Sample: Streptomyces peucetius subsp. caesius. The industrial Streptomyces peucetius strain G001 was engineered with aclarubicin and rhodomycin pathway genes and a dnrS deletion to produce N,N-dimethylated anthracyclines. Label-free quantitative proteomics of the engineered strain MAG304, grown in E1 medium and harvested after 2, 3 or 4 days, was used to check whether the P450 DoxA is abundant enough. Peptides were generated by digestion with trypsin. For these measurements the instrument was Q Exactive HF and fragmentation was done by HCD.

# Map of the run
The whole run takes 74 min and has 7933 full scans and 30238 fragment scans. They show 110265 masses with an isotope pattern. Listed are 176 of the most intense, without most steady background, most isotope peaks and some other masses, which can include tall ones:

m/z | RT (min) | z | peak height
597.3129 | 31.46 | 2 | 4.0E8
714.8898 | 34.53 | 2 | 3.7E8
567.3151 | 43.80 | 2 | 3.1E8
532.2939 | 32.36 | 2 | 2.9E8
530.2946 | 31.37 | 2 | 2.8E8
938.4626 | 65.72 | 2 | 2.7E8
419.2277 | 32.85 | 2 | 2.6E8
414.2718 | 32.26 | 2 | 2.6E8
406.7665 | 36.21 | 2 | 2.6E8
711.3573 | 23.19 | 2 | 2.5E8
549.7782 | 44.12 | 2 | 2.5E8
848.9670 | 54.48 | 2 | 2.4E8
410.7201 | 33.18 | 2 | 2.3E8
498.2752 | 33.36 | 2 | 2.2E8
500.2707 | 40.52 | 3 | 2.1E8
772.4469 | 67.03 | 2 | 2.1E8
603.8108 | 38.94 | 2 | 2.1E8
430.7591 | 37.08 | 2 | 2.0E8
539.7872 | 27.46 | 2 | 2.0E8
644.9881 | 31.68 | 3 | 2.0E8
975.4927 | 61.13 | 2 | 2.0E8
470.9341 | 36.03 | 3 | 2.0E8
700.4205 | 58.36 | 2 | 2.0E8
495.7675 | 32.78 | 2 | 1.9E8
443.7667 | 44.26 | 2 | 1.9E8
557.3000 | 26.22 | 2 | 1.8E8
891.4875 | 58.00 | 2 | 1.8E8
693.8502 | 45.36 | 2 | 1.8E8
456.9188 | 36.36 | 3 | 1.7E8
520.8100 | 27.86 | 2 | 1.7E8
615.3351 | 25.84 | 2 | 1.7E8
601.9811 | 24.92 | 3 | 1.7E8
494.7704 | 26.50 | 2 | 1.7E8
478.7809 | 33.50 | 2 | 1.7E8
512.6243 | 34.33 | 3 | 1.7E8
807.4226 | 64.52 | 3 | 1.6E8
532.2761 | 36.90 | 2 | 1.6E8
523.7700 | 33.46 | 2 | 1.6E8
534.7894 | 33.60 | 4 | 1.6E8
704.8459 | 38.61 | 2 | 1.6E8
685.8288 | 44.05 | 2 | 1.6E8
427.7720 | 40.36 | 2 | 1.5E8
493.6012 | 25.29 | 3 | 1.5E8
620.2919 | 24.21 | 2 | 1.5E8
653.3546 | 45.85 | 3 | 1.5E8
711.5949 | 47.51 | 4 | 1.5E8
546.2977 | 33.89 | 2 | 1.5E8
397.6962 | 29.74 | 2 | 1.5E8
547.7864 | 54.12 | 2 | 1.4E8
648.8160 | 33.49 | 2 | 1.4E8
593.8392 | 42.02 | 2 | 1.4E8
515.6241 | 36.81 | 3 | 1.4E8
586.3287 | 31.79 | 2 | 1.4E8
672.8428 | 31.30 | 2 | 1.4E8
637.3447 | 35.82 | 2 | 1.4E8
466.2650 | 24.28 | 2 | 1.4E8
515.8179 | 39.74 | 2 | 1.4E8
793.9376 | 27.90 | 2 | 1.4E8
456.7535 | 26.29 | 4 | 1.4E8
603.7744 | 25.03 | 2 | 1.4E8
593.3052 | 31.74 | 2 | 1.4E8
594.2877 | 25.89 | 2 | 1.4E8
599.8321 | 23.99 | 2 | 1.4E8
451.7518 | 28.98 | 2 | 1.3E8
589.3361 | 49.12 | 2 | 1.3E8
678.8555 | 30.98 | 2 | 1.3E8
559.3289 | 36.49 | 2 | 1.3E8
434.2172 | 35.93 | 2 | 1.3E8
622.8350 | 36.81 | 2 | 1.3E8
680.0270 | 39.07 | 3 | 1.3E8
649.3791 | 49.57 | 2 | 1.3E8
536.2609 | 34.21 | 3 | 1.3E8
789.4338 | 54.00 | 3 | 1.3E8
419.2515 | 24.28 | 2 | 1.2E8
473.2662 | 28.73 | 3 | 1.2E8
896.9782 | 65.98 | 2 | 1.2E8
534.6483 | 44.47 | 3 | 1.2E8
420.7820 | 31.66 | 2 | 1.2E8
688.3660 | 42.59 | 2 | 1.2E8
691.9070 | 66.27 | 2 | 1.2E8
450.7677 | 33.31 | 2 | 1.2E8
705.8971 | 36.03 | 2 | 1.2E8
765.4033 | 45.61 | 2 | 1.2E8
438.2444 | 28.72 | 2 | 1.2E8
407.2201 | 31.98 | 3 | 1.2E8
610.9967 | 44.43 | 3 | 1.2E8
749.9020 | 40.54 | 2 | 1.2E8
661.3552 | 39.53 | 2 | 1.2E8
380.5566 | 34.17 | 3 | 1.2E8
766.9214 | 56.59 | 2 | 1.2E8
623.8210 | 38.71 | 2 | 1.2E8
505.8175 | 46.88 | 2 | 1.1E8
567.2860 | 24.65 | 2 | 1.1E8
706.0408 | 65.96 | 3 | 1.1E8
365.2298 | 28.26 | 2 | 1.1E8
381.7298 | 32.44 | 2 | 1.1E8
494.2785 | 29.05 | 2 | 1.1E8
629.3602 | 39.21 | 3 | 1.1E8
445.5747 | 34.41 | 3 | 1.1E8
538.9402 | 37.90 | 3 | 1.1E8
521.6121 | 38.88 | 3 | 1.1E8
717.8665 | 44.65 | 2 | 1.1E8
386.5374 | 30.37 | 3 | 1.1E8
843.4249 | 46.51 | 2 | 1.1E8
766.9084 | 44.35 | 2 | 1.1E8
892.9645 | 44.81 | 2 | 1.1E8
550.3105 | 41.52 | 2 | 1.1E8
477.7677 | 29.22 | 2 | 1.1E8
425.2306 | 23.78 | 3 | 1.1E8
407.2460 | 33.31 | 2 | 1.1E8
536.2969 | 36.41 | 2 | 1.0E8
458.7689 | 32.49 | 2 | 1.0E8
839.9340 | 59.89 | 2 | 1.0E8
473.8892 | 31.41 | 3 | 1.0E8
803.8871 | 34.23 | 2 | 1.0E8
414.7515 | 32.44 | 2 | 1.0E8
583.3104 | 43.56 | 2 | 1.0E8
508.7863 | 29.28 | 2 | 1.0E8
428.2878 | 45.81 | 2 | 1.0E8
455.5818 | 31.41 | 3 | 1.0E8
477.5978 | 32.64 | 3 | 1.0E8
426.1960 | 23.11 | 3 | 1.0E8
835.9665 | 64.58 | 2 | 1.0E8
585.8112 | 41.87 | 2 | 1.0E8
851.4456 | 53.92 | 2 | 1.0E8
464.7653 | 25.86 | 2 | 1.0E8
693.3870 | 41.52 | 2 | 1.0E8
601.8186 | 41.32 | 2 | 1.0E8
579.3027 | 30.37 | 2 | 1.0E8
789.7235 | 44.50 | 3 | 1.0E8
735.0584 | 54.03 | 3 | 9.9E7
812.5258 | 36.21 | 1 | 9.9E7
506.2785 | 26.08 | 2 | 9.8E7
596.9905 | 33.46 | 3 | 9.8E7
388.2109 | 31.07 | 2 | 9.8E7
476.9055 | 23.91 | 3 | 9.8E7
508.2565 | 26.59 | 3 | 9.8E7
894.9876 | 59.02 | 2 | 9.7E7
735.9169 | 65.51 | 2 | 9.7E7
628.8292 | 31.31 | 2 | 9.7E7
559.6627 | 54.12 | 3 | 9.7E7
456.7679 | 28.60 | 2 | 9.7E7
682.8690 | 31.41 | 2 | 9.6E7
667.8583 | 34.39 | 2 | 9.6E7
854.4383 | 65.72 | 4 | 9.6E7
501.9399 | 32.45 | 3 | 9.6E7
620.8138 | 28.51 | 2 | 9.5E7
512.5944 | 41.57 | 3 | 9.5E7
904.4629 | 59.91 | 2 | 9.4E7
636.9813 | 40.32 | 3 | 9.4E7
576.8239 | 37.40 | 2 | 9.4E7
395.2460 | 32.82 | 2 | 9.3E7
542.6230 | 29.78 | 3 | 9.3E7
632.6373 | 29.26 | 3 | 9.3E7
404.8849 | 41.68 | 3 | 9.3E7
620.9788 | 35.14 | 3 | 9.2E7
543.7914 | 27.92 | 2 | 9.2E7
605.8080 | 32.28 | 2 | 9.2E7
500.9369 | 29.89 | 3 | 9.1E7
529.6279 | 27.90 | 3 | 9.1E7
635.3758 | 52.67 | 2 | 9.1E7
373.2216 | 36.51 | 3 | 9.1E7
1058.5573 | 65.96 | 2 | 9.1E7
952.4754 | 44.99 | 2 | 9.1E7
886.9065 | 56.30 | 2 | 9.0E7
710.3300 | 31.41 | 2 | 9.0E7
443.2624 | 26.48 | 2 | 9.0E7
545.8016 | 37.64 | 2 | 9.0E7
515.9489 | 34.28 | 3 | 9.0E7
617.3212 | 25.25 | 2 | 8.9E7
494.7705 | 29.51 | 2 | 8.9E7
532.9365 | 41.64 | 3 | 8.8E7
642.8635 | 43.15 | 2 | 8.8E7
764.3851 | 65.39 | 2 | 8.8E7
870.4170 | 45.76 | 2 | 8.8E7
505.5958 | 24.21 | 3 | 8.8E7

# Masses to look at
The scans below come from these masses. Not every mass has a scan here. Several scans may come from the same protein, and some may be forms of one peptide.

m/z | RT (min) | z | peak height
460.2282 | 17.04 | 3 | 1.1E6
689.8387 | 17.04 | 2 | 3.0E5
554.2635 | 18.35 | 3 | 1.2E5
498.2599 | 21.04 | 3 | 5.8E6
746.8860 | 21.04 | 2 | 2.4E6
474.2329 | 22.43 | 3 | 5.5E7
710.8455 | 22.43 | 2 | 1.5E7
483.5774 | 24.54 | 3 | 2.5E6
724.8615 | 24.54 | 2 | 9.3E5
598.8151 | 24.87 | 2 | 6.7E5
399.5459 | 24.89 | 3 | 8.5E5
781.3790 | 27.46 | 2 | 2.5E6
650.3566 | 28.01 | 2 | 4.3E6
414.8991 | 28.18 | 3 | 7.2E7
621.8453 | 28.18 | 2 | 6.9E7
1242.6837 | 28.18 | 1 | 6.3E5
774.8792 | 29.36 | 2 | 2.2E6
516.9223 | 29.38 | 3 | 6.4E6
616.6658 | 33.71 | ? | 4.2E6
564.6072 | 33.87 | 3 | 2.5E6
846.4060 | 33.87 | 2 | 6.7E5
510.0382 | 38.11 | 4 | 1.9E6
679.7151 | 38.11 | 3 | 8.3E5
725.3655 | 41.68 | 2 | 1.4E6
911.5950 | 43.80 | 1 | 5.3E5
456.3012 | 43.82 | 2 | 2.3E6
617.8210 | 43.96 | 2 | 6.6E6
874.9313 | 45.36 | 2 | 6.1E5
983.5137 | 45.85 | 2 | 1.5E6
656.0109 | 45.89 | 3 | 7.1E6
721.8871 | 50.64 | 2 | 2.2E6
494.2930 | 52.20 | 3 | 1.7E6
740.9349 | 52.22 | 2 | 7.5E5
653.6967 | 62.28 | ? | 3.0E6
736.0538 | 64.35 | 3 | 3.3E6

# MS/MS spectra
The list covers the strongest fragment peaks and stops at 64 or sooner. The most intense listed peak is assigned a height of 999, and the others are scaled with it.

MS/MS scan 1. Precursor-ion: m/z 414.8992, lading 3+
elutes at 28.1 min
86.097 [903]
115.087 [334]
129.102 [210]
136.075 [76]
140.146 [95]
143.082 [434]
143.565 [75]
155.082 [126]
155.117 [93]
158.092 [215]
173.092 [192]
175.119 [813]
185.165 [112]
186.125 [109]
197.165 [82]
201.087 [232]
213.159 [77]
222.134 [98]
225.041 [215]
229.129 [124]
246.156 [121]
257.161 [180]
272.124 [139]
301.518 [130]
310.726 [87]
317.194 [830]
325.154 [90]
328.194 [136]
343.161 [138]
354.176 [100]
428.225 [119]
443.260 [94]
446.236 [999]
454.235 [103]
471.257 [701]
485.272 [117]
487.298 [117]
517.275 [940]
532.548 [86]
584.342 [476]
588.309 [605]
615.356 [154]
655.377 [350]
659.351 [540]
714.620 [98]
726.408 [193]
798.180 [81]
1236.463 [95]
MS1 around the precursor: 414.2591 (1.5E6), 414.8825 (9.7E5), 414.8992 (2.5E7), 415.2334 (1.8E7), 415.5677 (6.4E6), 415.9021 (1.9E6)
Sequence: KQDVIAAAEAAR - 99%
Fragment ions: 86.097 -> immonium L/I, 115.087 -> internal AA-CO, 143.082 -> internal AA, 158.092 -> y1-NH3, 173.092 -> internal AE-CO, 175.119 -> y1, 185.165 -> internal VI-CO, 201.087 -> internal AE, 213.159 -> internal VI, 229.129 -> y2-NH3, 246.156 -> y2, 257.161 -> b2, 272.124 -> internal AAE, 317.194 -> y3, 328.194 -> b6 2+, 343.161 -> internal QDV, 354.176 -> b3-H2O, 428.225 -> y4-H2O, 443.260 -> a4, 446.236 -> y4, 454.235 -> b4-NH3, 471.257 -> b4, 517.275 -> y5, 584.342 -> b5, 588.309 -> y6, 655.377 -> b6, 659.351 -> y7, 726.408 -> b7

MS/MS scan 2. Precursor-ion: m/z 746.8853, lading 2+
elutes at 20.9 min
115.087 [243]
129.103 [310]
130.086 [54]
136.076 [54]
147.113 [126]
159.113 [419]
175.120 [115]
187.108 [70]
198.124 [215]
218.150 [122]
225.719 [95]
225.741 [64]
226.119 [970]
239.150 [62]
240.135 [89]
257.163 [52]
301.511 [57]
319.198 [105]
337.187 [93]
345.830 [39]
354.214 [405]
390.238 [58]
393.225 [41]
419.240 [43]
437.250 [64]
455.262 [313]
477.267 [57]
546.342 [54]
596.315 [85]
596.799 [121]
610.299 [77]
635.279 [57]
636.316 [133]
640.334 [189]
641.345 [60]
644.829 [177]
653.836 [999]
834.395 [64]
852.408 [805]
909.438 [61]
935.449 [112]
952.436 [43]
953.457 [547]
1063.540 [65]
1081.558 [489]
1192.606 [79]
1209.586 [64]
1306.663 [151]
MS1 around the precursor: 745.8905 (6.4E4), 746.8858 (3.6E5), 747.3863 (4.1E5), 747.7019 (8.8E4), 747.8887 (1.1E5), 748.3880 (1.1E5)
Sequence: SVPQKTPDYSATAK - 99%
Fragment ions: 129.103 -> y1-H2O, 130.086 -> y1-NH3, 136.076 -> immonium Y, 147.113 -> y1, 159.113 -> a2, 187.108 -> b2, 198.124 -> internal PQ-CO, 218.150 -> y2, 226.119 -> internal PQ, 257.163 -> internal QK, 319.198 -> y3, 354.214 -> internal PQK, 390.238 -> y4, 455.262 -> internal PQKT, 477.267 -> y5, 596.799 -> y11-NH3 2+, 640.334 -> y6, 644.829 -> y12-H2O 2+, 653.836 -> y12 2+, 834.395 -> y8-H2O, 852.408 -> y8, 935.449 -> y9-H2O, 953.457 -> y9, 1063.540 -> y10-H2O, 1081.558 -> y10, 1306.663 -> y12

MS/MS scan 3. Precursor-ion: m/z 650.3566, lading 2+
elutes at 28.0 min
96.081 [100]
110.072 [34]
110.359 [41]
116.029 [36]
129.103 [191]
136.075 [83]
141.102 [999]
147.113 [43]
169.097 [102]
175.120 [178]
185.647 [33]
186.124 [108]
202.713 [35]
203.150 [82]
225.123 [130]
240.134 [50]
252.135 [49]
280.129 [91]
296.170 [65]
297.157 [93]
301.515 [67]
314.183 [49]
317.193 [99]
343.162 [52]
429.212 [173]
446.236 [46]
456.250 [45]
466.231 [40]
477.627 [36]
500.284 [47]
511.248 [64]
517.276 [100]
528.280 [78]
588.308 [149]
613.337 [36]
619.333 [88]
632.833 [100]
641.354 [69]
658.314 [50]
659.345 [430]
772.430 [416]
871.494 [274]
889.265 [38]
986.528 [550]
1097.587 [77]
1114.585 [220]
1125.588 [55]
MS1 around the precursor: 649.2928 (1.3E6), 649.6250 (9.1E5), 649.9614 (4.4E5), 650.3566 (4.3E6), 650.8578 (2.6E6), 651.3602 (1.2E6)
Against scan 1, this peptide measures about 57.02 Da heavier. The peaks in common include scan 1's y1, y3, y4, y5, y6 and y7. Moved by the same mass: that scan's b2 to 314.183, b4 to 528.280, b5 to 641.354.
Sequence: (cam)-KQDVIAAAEAAR - 80%; or K(cam)QDVIAAAEAAR - 10%
These differ only in where the modification sits.
Fragment ions (top candidate): 175.120 -> y1, 186.124 -> b1, 296.170 -> b2-H2O, 297.157 -> b2-NH3, 314.183 -> b2, 317.193 -> y3, 343.162 -> internal QDV, 429.212 -> b3, 446.236 -> y4, 500.284 -> a4, 511.248 -> b4-NH3, 517.276 -> y5, 528.280 -> b4, 588.308 -> y6, 641.354 -> b5, 659.345 -> y7, 772.430 -> y8, 871.494 -> y9, 986.528 -> y10, 1114.585 -> y11, 1125.588 -> b11

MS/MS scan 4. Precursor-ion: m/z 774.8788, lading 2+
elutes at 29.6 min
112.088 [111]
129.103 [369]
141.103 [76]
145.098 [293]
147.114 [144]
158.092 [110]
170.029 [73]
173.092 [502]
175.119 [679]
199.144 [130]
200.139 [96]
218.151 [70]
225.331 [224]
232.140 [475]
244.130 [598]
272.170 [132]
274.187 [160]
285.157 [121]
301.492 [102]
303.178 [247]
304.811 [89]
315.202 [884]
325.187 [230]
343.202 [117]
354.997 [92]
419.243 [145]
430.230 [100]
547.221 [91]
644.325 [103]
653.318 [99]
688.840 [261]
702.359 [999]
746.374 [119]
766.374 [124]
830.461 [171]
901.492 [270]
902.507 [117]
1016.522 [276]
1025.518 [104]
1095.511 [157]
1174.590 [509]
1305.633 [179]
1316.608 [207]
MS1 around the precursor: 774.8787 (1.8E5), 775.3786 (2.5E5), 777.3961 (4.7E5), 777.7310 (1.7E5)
Sequence: TAAMGTDAKPGEFPR - 99%
Fragment ions: 112.088 -> immonium R-NH3, 145.098 -> a2, 158.092 -> y1-NH3, 173.092 -> b2, 175.119 -> y1, 200.139 -> internal AK, 244.130 -> b3, 272.170 -> y2, 419.243 -> y3, 653.318 -> y12 2+, 688.840 -> y13 2+, 702.359 -> y6, 766.374 -> precursor-NH3 2+, 830.461 -> y7, 901.492 -> y8, 1016.522 -> y9, 1174.590 -> y11, 1305.633 -> y12

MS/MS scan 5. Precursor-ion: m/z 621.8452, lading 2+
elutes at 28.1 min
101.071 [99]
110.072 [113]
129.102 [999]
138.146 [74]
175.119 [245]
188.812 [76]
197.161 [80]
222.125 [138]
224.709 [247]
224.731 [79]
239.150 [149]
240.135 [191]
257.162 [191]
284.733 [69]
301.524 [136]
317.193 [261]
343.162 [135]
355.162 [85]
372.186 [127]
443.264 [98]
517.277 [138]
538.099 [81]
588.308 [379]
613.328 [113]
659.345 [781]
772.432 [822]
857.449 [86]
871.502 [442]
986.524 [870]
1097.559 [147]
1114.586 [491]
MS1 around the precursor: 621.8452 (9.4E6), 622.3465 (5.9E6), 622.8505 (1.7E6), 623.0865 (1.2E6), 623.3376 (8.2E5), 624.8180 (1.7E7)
Same neutral mass as scan 1, at another charge and at about the same time. Shared peaks include scan 1's b2, y1, y3, y5, y6 and y7.
Sequence: KQDVIAAAEAAR - 99%
Fragment ions: 101.071 -> immonium Q, 175.119 -> y1, 239.150 -> b2-H2O, 240.135 -> b2-NH3, 257.162 -> b2, 317.193 -> y3, 343.162 -> internal QDV, 355.162 -> b3-NH3, 372.186 -> b3, 517.277 -> y5, 588.308 -> y6, 613.328 -> precursor-NH3 2+, 659.345 -> y7, 772.432 -> y8, 871.502 -> y9, 986.524 -> y10, 1097.559 -> y11-NH3, 1114.586 -> y11

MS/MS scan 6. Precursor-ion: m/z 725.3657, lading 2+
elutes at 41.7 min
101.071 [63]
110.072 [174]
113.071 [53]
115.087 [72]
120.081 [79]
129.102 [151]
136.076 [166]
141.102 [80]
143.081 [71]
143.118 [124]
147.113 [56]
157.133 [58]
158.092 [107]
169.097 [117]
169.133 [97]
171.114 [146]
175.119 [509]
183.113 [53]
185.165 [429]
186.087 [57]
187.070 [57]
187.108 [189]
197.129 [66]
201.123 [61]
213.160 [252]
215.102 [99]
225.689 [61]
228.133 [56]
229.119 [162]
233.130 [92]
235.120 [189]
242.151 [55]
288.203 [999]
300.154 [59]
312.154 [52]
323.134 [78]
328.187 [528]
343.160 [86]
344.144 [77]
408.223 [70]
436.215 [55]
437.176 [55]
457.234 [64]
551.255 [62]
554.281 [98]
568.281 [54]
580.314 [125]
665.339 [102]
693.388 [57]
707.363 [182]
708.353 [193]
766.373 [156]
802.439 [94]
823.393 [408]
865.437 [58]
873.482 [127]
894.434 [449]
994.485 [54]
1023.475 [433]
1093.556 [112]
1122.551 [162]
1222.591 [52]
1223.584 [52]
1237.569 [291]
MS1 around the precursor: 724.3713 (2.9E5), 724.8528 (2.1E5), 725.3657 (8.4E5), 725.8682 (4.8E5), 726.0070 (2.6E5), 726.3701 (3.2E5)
Sequence: VLDVEAGGEYEIR - 99%
Fragment ions: 136.076 -> immonium Y, 158.092 -> y1-NH3, 175.119 -> y1, 185.165 -> a2, 186.087 -> internal AGG, 187.070 -> internal GE, 187.108 -> internal DV-CO, 201.123 -> internal LD-CO, 213.160 -> b2, 215.102 -> internal DV, 229.119 -> internal LD, 288.203 -> y2, 300.154 -> internal VEA, 328.187 -> b3, 344.144 -> internal DVE, 580.314 -> y4, 766.373 -> y6, 823.393 -> y7, 894.434 -> y8, 1023.475 -> y9, 1122.551 -> y10, 1237.569 -> y11

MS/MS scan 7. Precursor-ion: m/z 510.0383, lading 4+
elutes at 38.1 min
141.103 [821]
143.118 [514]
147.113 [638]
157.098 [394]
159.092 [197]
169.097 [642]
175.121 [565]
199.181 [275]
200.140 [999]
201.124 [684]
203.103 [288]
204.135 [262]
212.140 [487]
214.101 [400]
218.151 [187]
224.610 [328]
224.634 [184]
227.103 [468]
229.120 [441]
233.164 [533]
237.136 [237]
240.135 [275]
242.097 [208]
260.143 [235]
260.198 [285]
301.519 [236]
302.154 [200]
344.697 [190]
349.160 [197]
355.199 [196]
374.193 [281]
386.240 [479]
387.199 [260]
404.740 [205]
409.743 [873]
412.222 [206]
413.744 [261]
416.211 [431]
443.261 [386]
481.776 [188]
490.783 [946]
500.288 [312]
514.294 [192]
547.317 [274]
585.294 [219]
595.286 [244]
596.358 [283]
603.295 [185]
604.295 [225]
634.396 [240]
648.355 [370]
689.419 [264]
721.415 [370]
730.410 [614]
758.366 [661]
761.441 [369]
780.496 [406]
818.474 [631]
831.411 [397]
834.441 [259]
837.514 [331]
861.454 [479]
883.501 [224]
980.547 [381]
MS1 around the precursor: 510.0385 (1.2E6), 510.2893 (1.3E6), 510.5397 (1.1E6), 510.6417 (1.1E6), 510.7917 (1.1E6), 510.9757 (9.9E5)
Sequence: VHHAGTLDLLPGHTQTVLK - 99%
Fragment ions: 147.113 -> y1, 237.136 -> b2, 260.198 -> y2, 302.154 -> b6 2+, 374.193 -> b3, 404.740 -> y7-H2O 2+, 413.744 -> y7 2+, 416.211 -> b8 2+, 481.776 -> y9-H2O 2+, 490.783 -> y9 2+, 547.317 -> y10 2+, 585.294 -> b6-H2O, 603.295 -> b6, 689.419 -> y6, 831.411 -> b8, 883.501 -> y8, 980.547 -> y9

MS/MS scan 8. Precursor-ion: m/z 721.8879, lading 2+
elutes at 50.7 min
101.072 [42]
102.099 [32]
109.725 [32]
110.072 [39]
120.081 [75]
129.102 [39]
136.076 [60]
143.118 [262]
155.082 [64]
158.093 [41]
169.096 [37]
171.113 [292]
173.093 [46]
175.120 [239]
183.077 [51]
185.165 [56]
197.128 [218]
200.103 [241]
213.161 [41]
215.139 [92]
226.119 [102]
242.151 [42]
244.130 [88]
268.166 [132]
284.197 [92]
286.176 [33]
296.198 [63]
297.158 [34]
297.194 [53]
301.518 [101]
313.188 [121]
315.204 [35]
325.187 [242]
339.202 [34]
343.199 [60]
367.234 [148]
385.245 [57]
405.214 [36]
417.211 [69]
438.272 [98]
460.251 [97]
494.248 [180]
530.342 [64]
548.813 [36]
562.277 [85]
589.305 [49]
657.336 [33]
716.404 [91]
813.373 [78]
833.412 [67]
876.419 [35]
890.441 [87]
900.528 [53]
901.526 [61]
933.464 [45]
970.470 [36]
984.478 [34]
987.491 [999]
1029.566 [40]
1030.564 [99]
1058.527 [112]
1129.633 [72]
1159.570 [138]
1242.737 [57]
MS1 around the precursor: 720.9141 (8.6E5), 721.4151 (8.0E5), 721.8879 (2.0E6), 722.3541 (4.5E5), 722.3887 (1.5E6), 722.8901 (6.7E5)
Sequence: AVITAPGPFEGLDR - 99%
Fragment ions: 120.081 -> immonium F, 143.118 -> a2, 155.082 -> internal PG, 158.093 -> y1-NH3, 169.096 -> internal AP, 171.113 -> b2, 173.093 -> internal TA, 175.120 -> y1, 185.165 -> internal VI-CO, 197.128 -> internal IT-H2O, 213.161 -> internal VI, 215.139 -> internal IT, 226.119 -> internal APG, 268.166 -> internal ITA-H2O, 284.197 -> b3, 286.176 -> internal ITA, 367.234 -> b4-H2O, 385.245 -> b4, 417.211 -> y7 2+, 438.272 -> b5-H2O, 460.251 -> y4, 494.248 -> y9 2+, 833.412 -> y7, 890.441 -> y8, 970.470 -> y9-NH3, 987.491 -> y9, 1058.527 -> y10, 1159.570 -> y11

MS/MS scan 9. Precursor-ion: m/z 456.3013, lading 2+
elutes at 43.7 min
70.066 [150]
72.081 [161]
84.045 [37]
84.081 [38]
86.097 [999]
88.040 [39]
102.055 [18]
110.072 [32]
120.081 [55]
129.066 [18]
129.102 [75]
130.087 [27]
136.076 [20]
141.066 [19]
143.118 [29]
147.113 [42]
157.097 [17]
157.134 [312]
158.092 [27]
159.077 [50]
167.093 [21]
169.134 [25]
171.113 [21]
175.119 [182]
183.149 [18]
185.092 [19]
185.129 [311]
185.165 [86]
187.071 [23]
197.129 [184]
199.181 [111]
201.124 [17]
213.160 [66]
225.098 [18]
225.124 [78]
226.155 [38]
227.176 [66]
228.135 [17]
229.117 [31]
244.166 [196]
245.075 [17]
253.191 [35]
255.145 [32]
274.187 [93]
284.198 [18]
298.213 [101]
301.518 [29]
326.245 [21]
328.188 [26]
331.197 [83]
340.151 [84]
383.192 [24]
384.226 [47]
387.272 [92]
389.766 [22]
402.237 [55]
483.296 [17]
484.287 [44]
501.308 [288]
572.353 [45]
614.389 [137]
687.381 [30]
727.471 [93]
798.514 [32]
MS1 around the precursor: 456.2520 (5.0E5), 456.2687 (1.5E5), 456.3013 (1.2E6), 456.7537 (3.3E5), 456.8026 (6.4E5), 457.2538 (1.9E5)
Sequence: LAVLGLTPK - 95%
Fragment ions: 70.066 -> immonium P, 72.081 -> immonium V, 84.081 -> immonium K-NH3, 86.097 -> immonium L/I, 129.102 -> y1-H2O, 130.087 -> y1-NH3, 143.118 -> internal AV-CO, 147.113 -> y1, 157.134 -> a2, 171.113 -> internal AV, 185.129 -> b2, 185.165 -> internal VL-CO, 213.160 -> internal VL, 226.155 -> y2-H2O, 244.166 -> y2, 284.198 -> b3, 328.188 -> y3-NH3, 727.471 -> y7, 798.514 -> y8

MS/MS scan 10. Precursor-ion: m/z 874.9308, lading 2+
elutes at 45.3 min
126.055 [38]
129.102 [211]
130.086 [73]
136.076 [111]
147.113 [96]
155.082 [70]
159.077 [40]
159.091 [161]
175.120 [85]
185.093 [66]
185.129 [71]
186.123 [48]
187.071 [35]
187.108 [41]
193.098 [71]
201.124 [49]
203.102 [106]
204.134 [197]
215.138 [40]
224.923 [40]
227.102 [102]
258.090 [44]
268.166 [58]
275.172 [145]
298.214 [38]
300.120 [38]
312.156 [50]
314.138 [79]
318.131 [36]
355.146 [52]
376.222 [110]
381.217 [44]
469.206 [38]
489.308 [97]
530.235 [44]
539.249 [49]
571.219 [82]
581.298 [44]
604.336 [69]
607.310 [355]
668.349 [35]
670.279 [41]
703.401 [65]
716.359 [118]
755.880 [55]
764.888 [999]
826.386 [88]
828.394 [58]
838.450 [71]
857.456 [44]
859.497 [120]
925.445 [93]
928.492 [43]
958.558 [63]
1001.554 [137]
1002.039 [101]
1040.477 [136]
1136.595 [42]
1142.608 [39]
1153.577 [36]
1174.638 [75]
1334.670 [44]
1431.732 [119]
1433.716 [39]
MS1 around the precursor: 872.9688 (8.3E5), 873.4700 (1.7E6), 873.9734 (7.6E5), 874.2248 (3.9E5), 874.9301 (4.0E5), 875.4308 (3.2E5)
Sequence: GYPPC(cam)SEVGVVDLTAGK - 99%
Fragment ions: 129.102 -> y1-H2O, 130.086 -> y1-NH3, 136.076 -> immonium Y, 147.113 -> y1, 186.123 -> y2-H2O, 187.108 -> y2-NH3, 193.098 -> a2, 204.134 -> y2, 215.138 -> internal LT, 258.090 -> internal PC(cam), 275.172 -> y3, 355.146 -> internal PPC(cam), 376.222 -> y4, 489.308 -> y5, 571.219 -> internal PPC(cam)SE, 604.336 -> y6, 703.401 -> y7, 716.359 -> y14 2+, 755.880 -> y15-H2O 2+, 764.888 -> y15 2+, 859.497 -> y9, 958.558 -> y10, 1174.638 -> y12, 1334.670 -> y13, 1431.732 -> y14

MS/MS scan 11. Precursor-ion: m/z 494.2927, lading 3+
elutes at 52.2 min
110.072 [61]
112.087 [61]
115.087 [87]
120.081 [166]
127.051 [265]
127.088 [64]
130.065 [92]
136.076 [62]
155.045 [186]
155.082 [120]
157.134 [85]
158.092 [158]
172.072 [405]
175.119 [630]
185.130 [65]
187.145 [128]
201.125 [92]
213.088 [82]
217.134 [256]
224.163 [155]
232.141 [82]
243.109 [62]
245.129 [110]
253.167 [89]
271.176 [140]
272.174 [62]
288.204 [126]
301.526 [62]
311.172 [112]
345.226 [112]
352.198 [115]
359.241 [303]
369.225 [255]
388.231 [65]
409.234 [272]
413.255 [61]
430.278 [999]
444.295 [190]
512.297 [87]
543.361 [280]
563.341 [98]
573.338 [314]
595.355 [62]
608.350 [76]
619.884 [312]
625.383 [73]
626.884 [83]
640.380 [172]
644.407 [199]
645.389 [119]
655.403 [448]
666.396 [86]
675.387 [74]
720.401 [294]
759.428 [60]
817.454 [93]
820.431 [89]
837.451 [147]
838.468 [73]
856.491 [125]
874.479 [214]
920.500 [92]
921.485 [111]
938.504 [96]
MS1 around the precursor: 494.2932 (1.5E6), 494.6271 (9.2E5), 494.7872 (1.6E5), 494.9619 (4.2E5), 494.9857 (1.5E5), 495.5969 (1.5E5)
Sequence: GNALRLPDTLAALR - 99%
Fragment ions: 112.087 -> immonium R-NH3, 155.045 -> b2-NH3, 157.134 -> internal AL-CO, 158.092 -> y1-NH3, 172.072 -> b2, 175.119 -> y1, 185.130 -> internal AL, 213.088 -> internal PD, 243.109 -> b3, 271.176 -> y2-NH3, 288.204 -> y2, 359.241 -> y3, 413.255 -> y4-NH3, 430.278 -> y4, 512.297 -> b5, 543.361 -> y5, 563.341 -> y10 2+, 608.350 -> b6-NH3, 619.884 -> y11 2+, 625.383 -> b6, 644.407 -> y6, 655.403 -> y12 2+, 820.431 -> b8-NH3, 837.451 -> b8, 856.491 -> y8, 920.500 -> b9-H2O, 921.485 -> b9-NH3, 938.504 -> b9

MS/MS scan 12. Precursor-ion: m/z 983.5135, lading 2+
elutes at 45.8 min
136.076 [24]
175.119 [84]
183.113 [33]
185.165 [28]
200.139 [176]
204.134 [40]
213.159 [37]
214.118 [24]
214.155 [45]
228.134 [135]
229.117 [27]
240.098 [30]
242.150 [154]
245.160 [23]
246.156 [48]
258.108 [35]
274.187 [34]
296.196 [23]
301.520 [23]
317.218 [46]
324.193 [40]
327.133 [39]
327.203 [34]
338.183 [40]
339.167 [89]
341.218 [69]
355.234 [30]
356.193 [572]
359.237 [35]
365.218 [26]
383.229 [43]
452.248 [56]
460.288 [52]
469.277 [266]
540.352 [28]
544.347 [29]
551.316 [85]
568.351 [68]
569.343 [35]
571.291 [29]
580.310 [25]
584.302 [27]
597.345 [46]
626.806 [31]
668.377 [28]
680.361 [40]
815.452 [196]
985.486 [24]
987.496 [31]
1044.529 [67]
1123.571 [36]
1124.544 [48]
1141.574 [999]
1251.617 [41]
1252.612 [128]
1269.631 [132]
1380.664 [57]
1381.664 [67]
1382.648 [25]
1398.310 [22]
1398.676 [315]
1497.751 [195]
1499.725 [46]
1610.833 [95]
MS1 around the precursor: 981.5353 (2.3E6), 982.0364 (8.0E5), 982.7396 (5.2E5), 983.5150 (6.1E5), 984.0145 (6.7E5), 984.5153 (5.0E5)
Sequence: NLQLVEQPGGDFAHTIAR - 99%
Fragment ions: 175.119 -> y1, 185.165 -> internal LV-CO, 200.139 -> a2, 213.159 -> internal LV, 214.155 -> internal LQ-CO, 228.134 -> b2, 229.117 -> internal VE, 240.098 -> internal EQ-H2O, 242.150 -> internal LQ, 246.156 -> y2, 258.108 -> internal EQ, 338.183 -> b3-H2O, 339.167 -> b3-NH3, 341.218 -> internal QLV, 355.234 -> internal LQL, 356.193 -> b3, 359.237 -> y3, 452.248 -> b4-NH3, 460.288 -> y4, 469.277 -> b4, 540.352 -> a5, 551.316 -> b5-NH3, 568.351 -> b5, 571.291 -> y11 2+, 597.345 -> y5, 626.806 -> y12-NH3 2+, 680.361 -> b6-NH3, 815.452 -> y7, 987.496 -> y9, 1044.529 -> y10, 1123.571 -> y11-H2O, 1124.544 -> y11-NH3, 1141.574 -> y11, 1251.617 -> y12-H2O, 1252.612 -> y12-NH3, 1269.631 -> y12, 1380.664 -> y13-H2O, 1381.664 -> y13-H2O isotope, 1398.676 -> y13, 1497.751 -> y14, 1610.833 -> y15

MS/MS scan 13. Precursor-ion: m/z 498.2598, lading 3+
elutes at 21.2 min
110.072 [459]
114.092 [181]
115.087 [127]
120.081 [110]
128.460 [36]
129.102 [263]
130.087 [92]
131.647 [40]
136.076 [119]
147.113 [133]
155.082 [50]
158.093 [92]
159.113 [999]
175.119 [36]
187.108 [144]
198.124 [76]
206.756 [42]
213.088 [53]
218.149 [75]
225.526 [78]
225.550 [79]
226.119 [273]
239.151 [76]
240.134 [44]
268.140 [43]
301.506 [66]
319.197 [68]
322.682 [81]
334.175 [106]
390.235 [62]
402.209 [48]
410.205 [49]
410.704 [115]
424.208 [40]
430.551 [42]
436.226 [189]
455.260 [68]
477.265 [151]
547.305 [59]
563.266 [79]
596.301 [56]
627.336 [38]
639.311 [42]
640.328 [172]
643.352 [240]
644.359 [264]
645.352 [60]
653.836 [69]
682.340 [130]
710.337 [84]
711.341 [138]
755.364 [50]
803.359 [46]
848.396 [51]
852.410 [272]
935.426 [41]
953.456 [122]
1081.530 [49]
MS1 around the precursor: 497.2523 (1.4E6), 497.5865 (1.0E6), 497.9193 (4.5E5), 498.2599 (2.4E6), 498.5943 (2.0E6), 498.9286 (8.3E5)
The same neutral mass as scan 2, in a different charge state and at about the same time. The peaks in common include that scan's y2, y3, y4, y5, y6, y8, y9 and y12 2+.
Sequence: SVPQKTPDYSATAK - 99%
Fragment ions: 129.102 -> y1-H2O, 130.087 -> y1-NH3, 136.076 -> immonium Y, 147.113 -> y1, 159.113 -> a2, 187.108 -> b2, 218.149 -> y2, 319.197 -> y3, 390.235 -> y4, 436.226 -> y12 3+, 455.260 -> internal PQKT, 477.265 -> y5, 596.301 -> y11-H2O 2+, 640.328 -> y6, 653.836 -> y12 2+, 852.410 -> y8, 953.456 -> y9

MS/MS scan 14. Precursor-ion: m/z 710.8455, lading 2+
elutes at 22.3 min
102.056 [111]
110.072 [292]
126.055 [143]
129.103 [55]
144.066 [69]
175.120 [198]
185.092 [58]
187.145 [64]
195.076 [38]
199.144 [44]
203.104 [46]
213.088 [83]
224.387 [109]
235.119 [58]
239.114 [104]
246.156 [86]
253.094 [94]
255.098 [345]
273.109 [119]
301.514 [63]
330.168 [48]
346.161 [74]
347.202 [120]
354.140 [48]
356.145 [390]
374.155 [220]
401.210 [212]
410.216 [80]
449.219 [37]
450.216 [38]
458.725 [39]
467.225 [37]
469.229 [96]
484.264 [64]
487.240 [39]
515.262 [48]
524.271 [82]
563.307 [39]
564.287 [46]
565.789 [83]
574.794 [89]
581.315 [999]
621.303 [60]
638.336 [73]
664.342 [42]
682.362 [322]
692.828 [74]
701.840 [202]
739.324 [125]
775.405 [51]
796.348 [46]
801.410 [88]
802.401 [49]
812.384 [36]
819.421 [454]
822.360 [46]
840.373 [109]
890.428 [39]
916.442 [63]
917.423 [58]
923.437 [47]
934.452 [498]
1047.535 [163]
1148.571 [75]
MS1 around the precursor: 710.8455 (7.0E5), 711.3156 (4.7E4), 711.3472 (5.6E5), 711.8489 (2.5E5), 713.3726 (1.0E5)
Sequence: (ac)-TETIDHTPHTAR - 99%
Fragment ions: 102.056 -> immonium E, 110.072 -> immonium H, 144.066 -> b1, 175.120 -> y1, 235.119 -> internal PH, 239.114 -> internal HT, 246.156 -> y2, 253.094 -> internal DH, 255.098 -> b2-H2O, 273.109 -> b2, 330.168 -> internal TID, 346.161 -> a3, 347.202 -> y3, 354.140 -> internal DHT, 356.145 -> b3-H2O, 374.155 -> b3, 401.210 -> y7-H2O 2+, 410.216 -> y7 2+, 458.725 -> y8-H2O 2+, 467.225 -> internal TIDH, 469.229 -> b4-H2O, 484.264 -> y4, 487.240 -> b4, 515.262 -> y9-H2O 2+, 524.271 -> y9 2+, 563.307 -> y5-H2O, 564.287 -> y5-NH3, 565.789 -> y10-H2O 2+, 574.794 -> y10 2+, 581.315 -> y5, 682.362 -> y6, 701.840 -> precursor-H2O 2+, 739.324 -> b6, 801.410 -> y7-H2O, 802.401 -> y7-NH3, 812.384 -> a7, 819.421 -> y7, 822.360 -> b7-H2O, 840.373 -> b7, 916.442 -> y8-H2O, 917.423 -> y8-NH3, 934.452 -> y8, 1047.535 -> y9, 1148.571 -> y10

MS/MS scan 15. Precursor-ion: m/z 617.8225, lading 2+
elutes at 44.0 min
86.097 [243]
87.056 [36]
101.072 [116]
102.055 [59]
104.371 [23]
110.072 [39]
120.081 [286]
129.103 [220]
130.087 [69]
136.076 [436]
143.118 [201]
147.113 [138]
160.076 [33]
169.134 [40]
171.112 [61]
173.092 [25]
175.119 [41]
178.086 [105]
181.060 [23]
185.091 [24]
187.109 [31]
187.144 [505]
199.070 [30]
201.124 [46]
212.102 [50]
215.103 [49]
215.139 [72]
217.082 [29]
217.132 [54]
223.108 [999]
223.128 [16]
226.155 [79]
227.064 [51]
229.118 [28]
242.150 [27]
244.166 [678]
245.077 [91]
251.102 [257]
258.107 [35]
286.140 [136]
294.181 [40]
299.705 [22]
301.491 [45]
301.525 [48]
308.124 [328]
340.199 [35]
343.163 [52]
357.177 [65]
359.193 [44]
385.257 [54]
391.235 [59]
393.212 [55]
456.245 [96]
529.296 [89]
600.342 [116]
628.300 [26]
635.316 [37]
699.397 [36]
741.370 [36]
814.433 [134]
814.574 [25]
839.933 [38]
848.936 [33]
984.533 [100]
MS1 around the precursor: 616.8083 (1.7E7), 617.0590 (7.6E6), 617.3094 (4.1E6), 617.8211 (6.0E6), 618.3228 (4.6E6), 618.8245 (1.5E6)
Sequence: SYGIDVAGIDPK - 99%
Fragment ions: 86.097 -> immonium L/I, 129.103 -> y1-H2O, 130.087 -> y1-NH3, 136.076 -> immonium Y, 143.118 -> internal GI-CO, 147.113 -> y1, 171.112 -> internal GI, 187.109 -> internal DV-CO, 201.124 -> internal ID-CO, 215.103 -> internal DV, 223.108 -> a2, 226.155 -> y2-H2O, 229.118 -> internal ID, 242.150 -> internal AGI, 244.166 -> y2, 251.102 -> b2, 286.140 -> internal GID, 308.124 -> b3, 343.163 -> internal DVAG, 357.177 -> internal AGID, 359.193 -> y3, 529.296 -> y5, 600.342 -> y6, 699.397 -> y7, 814.433 -> y8, 984.533 -> y10

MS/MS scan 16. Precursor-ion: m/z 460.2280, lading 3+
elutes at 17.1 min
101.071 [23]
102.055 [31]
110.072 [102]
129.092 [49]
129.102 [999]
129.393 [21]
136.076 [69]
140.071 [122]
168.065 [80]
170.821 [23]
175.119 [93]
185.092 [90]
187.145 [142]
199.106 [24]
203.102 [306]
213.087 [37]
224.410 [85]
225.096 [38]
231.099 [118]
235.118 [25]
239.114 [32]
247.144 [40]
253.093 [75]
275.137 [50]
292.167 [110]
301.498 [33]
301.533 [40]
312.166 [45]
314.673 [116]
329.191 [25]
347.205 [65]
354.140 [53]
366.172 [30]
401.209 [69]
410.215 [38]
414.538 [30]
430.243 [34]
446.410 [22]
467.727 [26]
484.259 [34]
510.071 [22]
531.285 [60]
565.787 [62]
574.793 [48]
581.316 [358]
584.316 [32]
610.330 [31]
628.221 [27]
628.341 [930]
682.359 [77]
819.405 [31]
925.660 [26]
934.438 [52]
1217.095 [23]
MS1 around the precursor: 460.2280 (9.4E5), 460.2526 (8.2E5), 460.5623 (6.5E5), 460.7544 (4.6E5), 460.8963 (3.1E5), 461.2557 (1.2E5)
Against scan 14, this peptide measures about 42.01 Da lighter. The peaks in common include scan 14's y1, y3, y4, y5, y6, y7 2+, y8 and y10 2+. Shifted by that mass: scan 14's b2 to 231.099.
Sequence: TETIDHTPHTAR - 99%
Fragment ions: 102.055 -> immonium E, 110.072 -> immonium H, 175.119 -> y1, 203.102 -> a2, 213.087 -> b2-H2O, 231.099 -> b2, 329.191 -> y3-H2O, 347.205 -> y3, 354.140 -> internal DHT, 401.209 -> y7-H2O 2+, 410.215 -> y7 2+, 467.727 -> y8 2+, 484.259 -> y4, 565.787 -> y10-H2O 2+, 574.793 -> y10 2+, 581.316 -> y5, 682.359 -> y6, 934.438 -> y8

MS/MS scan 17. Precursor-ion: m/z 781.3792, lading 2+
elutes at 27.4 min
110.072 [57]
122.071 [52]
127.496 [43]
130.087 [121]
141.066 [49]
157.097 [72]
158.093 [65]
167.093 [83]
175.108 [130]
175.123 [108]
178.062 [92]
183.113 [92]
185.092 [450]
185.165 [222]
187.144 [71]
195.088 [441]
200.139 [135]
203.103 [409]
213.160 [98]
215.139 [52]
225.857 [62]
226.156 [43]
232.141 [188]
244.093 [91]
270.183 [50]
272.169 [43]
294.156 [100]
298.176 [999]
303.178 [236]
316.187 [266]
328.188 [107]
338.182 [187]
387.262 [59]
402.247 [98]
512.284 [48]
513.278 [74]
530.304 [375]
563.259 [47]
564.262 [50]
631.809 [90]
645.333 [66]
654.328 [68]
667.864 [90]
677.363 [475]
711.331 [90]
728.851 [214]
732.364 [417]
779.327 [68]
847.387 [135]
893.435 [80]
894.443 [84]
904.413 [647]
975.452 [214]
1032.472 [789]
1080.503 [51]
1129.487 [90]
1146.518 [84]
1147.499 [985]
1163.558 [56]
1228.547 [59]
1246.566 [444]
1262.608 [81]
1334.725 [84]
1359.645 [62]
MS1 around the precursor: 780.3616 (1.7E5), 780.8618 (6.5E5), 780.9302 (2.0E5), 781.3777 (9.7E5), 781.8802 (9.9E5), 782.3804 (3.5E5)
Sequence: TTIVDGAGDSDQVAGR - 99%
Fragment ions: 158.093 -> y1-NH3, 175.108 -> a2, 185.092 -> b2-H2O, 185.165 -> internal IV-CO, 187.144 -> internal TI-CO, 203.103 -> b2, 213.160 -> internal IV, 215.139 -> internal TI, 232.141 -> y2, 244.093 -> internal DQ, 298.176 -> b3-H2O, 303.178 -> y3, 316.187 -> b3, 328.188 -> internal IVD, 402.247 -> y4, 513.278 -> y5-NH3, 530.304 -> y5, 645.333 -> y6, 732.364 -> y7, 847.387 -> y8, 904.413 -> y9, 975.452 -> y10, 1032.472 -> y11, 1129.487 -> y12-H2O, 1147.499 -> y12, 1228.547 -> y13-H2O, 1246.566 -> y13, 1359.645 -> y14

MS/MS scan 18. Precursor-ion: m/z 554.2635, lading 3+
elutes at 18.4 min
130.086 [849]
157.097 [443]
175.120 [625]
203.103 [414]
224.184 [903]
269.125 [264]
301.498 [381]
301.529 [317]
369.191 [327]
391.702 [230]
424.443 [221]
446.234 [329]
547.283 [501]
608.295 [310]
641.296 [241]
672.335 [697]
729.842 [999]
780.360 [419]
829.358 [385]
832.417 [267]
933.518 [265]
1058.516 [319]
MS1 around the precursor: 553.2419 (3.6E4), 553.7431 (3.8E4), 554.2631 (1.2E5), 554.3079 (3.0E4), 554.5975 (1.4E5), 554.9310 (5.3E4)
Sequence: TTDERPEPSTTAAER - 99%
Fragment ions: 175.120 -> y1, 203.103 -> b2, 446.234 -> y4, 547.283 -> y5, 672.335 -> y12 2+, 729.842 -> y13 2+, 780.360 -> y14 2+, 829.358 -> b7, 832.417 -> y8, 1058.516 -> y10

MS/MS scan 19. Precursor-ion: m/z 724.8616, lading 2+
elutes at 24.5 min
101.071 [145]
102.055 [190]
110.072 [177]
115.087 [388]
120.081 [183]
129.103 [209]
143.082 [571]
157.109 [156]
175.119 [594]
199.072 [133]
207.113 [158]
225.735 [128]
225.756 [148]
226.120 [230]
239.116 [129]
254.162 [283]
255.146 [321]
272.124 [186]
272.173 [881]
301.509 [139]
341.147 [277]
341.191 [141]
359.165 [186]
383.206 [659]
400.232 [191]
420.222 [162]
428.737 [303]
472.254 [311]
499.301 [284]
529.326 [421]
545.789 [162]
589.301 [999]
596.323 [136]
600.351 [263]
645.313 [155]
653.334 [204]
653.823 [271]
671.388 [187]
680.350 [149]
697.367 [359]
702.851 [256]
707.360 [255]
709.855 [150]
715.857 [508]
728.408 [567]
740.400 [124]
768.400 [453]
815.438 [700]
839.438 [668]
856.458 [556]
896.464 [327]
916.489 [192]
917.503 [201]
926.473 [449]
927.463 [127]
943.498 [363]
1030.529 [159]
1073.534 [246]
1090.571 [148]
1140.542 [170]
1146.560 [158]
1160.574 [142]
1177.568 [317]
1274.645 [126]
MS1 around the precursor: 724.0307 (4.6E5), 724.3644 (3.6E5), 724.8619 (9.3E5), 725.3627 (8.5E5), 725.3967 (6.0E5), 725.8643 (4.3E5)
Sequence: AAESFSPTETRPR - 99%
Fragment ions: 102.055 -> immonium E, 115.087 -> a2, 120.081 -> immonium F, 143.082 -> b2, 157.109 -> y1-H2O, 175.119 -> y1, 254.162 -> y2-H2O, 255.146 -> y2-NH3, 272.124 -> b3, 272.173 -> y2, 341.147 -> b4-H2O, 420.222 -> y7-NH3 2+, 428.737 -> y7 2+, 472.254 -> y8 2+, 529.326 -> y4, 545.789 -> y9 2+, 589.301 -> y10 2+, 645.313 -> y11-NH3 2+, 653.823 -> y11 2+, 715.857 -> precursor-H2O 2+, 839.438 -> y7-NH3, 856.458 -> y7, 926.473 -> y8-NH3, 943.498 -> y8, 1073.534 -> y9-NH3, 1090.571 -> y9, 1160.574 -> y10-NH3, 1177.568 -> b11

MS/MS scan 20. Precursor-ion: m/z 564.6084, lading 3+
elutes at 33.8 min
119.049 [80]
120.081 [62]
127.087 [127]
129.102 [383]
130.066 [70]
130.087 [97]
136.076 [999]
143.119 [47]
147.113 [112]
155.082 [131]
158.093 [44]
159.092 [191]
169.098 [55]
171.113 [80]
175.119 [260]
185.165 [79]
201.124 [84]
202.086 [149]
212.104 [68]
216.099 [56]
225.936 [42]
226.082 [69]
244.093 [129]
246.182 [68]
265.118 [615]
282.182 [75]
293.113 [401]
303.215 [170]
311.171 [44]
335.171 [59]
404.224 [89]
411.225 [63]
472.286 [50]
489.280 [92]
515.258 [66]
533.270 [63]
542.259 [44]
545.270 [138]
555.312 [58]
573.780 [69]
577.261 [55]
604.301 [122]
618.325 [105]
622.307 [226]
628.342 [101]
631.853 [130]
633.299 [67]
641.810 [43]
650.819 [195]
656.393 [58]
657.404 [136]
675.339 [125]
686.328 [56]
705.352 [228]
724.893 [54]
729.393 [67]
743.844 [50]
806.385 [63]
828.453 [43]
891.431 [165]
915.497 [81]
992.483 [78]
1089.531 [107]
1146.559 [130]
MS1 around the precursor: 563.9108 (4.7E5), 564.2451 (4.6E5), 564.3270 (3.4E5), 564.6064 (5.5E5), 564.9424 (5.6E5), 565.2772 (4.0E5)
Sequence: YQ(deam)VGPGPTWSEADRK - 90%
Fragment ions: 127.087 -> internal GP-CO, 129.102 -> y1-H2O, 130.087 -> y1-NH3, 136.076 -> immonium Y, 147.113 -> y1, 155.082 -> internal GP, 159.092 -> immonium W, 212.104 -> internal GPG, 265.118 -> a2, 293.113 -> b2, 303.215 -> y2, 311.171 -> internal VGPG, 489.280 -> y4, 545.270 -> y9 2+, 573.780 -> y10 2+, 618.325 -> y5, 622.307 -> y11 2+, 641.810 -> y12-H2O 2+, 650.819 -> y12 2+, 705.352 -> y6, 891.431 -> y7, 992.483 -> y8, 1089.531 -> y9, 1146.559 -> y10

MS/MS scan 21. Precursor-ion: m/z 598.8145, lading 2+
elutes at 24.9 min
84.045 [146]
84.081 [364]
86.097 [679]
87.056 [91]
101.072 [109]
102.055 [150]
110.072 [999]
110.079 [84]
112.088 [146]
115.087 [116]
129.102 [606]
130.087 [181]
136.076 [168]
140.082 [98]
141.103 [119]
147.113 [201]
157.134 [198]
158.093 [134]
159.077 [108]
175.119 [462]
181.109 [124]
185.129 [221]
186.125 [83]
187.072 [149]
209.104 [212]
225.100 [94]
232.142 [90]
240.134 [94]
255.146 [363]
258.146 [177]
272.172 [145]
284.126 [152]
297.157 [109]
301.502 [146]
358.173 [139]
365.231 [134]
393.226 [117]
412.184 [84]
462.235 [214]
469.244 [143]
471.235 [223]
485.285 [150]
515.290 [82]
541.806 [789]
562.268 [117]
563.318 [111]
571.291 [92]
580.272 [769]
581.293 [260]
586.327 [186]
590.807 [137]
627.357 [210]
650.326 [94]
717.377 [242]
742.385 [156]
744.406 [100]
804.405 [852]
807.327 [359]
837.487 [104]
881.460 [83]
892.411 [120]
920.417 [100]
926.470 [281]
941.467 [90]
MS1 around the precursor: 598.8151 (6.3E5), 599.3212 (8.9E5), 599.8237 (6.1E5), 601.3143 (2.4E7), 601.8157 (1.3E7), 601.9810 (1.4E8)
Sequence: ALAHSMTGPVGR - 99%
Fragment ions: 86.097 -> immonium L/I, 110.072 -> immonium H, 112.088 -> immonium R-NH3, 157.134 -> a2, 158.093 -> y1-NH3, 175.119 -> y1, 185.129 -> b2, 232.142 -> y2, 365.231 -> a4, 393.226 -> b4, 462.235 -> y9-H2O 2+, 471.235 -> y9 2+, 485.285 -> y5, 586.327 -> y6, 717.377 -> y7, 804.405 -> y8, 941.467 -> y9

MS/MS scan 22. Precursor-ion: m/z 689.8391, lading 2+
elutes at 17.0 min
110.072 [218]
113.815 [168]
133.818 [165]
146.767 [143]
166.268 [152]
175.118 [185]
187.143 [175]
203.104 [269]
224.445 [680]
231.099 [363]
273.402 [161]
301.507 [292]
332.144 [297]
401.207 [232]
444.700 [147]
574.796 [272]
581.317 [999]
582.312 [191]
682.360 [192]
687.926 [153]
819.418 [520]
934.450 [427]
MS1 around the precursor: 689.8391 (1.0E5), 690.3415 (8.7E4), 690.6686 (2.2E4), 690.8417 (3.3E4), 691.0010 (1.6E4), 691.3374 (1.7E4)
The same neutral mass as scan 16, at another charge and at about the same time. Recurring here: scan 16's b2, y1, y5, y6, y8 and y10 2+.
Sequence: TETIDHTPHTAR - 99%
Fragment ions: 110.072 -> immonium H, 175.118 -> y1, 203.104 -> a2, 231.099 -> b2, 332.144 -> b3, 401.207 -> y7-H2O 2+, 574.796 -> y10 2+, 581.317 -> y5, 682.360 -> y6, 819.418 -> y7, 934.450 -> y8

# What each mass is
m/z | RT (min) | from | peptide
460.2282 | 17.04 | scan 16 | TETIDHTPHTAR
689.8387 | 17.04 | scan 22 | TETIDHTPHTAR
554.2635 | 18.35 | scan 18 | TTDERPEPSTTAAER
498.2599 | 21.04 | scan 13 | SVPQKTPDYSATAK
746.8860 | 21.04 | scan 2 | SVPQKTPDYSATAK
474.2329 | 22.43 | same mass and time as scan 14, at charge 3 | (ac)-TETIDHTPHTAR
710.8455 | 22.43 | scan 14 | (ac)-TETIDHTPHTAR
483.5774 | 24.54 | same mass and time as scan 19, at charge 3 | AAESFSPTETRPR
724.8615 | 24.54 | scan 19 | AAESFSPTETRPR
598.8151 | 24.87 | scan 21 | ALAHSMTGPVGR
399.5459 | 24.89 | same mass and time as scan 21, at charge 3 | ALAHSMTGPVGR
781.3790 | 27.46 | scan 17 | TTIVDGAGDSDQVAGR
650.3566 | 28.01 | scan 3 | (cam)-KQDVIAAAEAAR (site uncertain)
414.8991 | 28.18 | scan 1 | KQDVIAAAEAAR
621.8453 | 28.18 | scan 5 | KQDVIAAAEAAR
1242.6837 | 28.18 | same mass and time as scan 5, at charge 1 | KQDVIAAAEAAR
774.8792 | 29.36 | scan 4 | TAAMGTDAKPGEFPR
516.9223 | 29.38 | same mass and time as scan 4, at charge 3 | TAAMGTDAKPGEFPR
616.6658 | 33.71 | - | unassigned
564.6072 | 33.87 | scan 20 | YQ(deam)VGPGPTWSEADRK
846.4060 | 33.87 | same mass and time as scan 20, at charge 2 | YQ(deam)VGPGPTWSEADRK
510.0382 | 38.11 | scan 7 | VHHAGTLDLLPGHTQTVLK
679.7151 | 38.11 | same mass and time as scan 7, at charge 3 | VHHAGTLDLLPGHTQTVLK
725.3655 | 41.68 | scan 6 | VLDVEAGGEYEIR
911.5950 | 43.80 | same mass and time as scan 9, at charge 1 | LAVLGLTPK
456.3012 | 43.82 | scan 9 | LAVLGLTPK
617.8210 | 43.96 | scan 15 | SYGIDVAGIDPK
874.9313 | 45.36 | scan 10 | GYPPC(cam)SEVGVVDLTAGK
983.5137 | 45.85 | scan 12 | NLQLVEQPGGDFAHTIAR
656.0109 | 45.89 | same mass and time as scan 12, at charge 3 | NLQLVEQPGGDFAHTIAR
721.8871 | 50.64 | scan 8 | AVITAPGPFEGLDR
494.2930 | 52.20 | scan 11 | GNALRLPDTLAALR
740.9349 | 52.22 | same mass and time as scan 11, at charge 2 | GNALRLPDTLAALR
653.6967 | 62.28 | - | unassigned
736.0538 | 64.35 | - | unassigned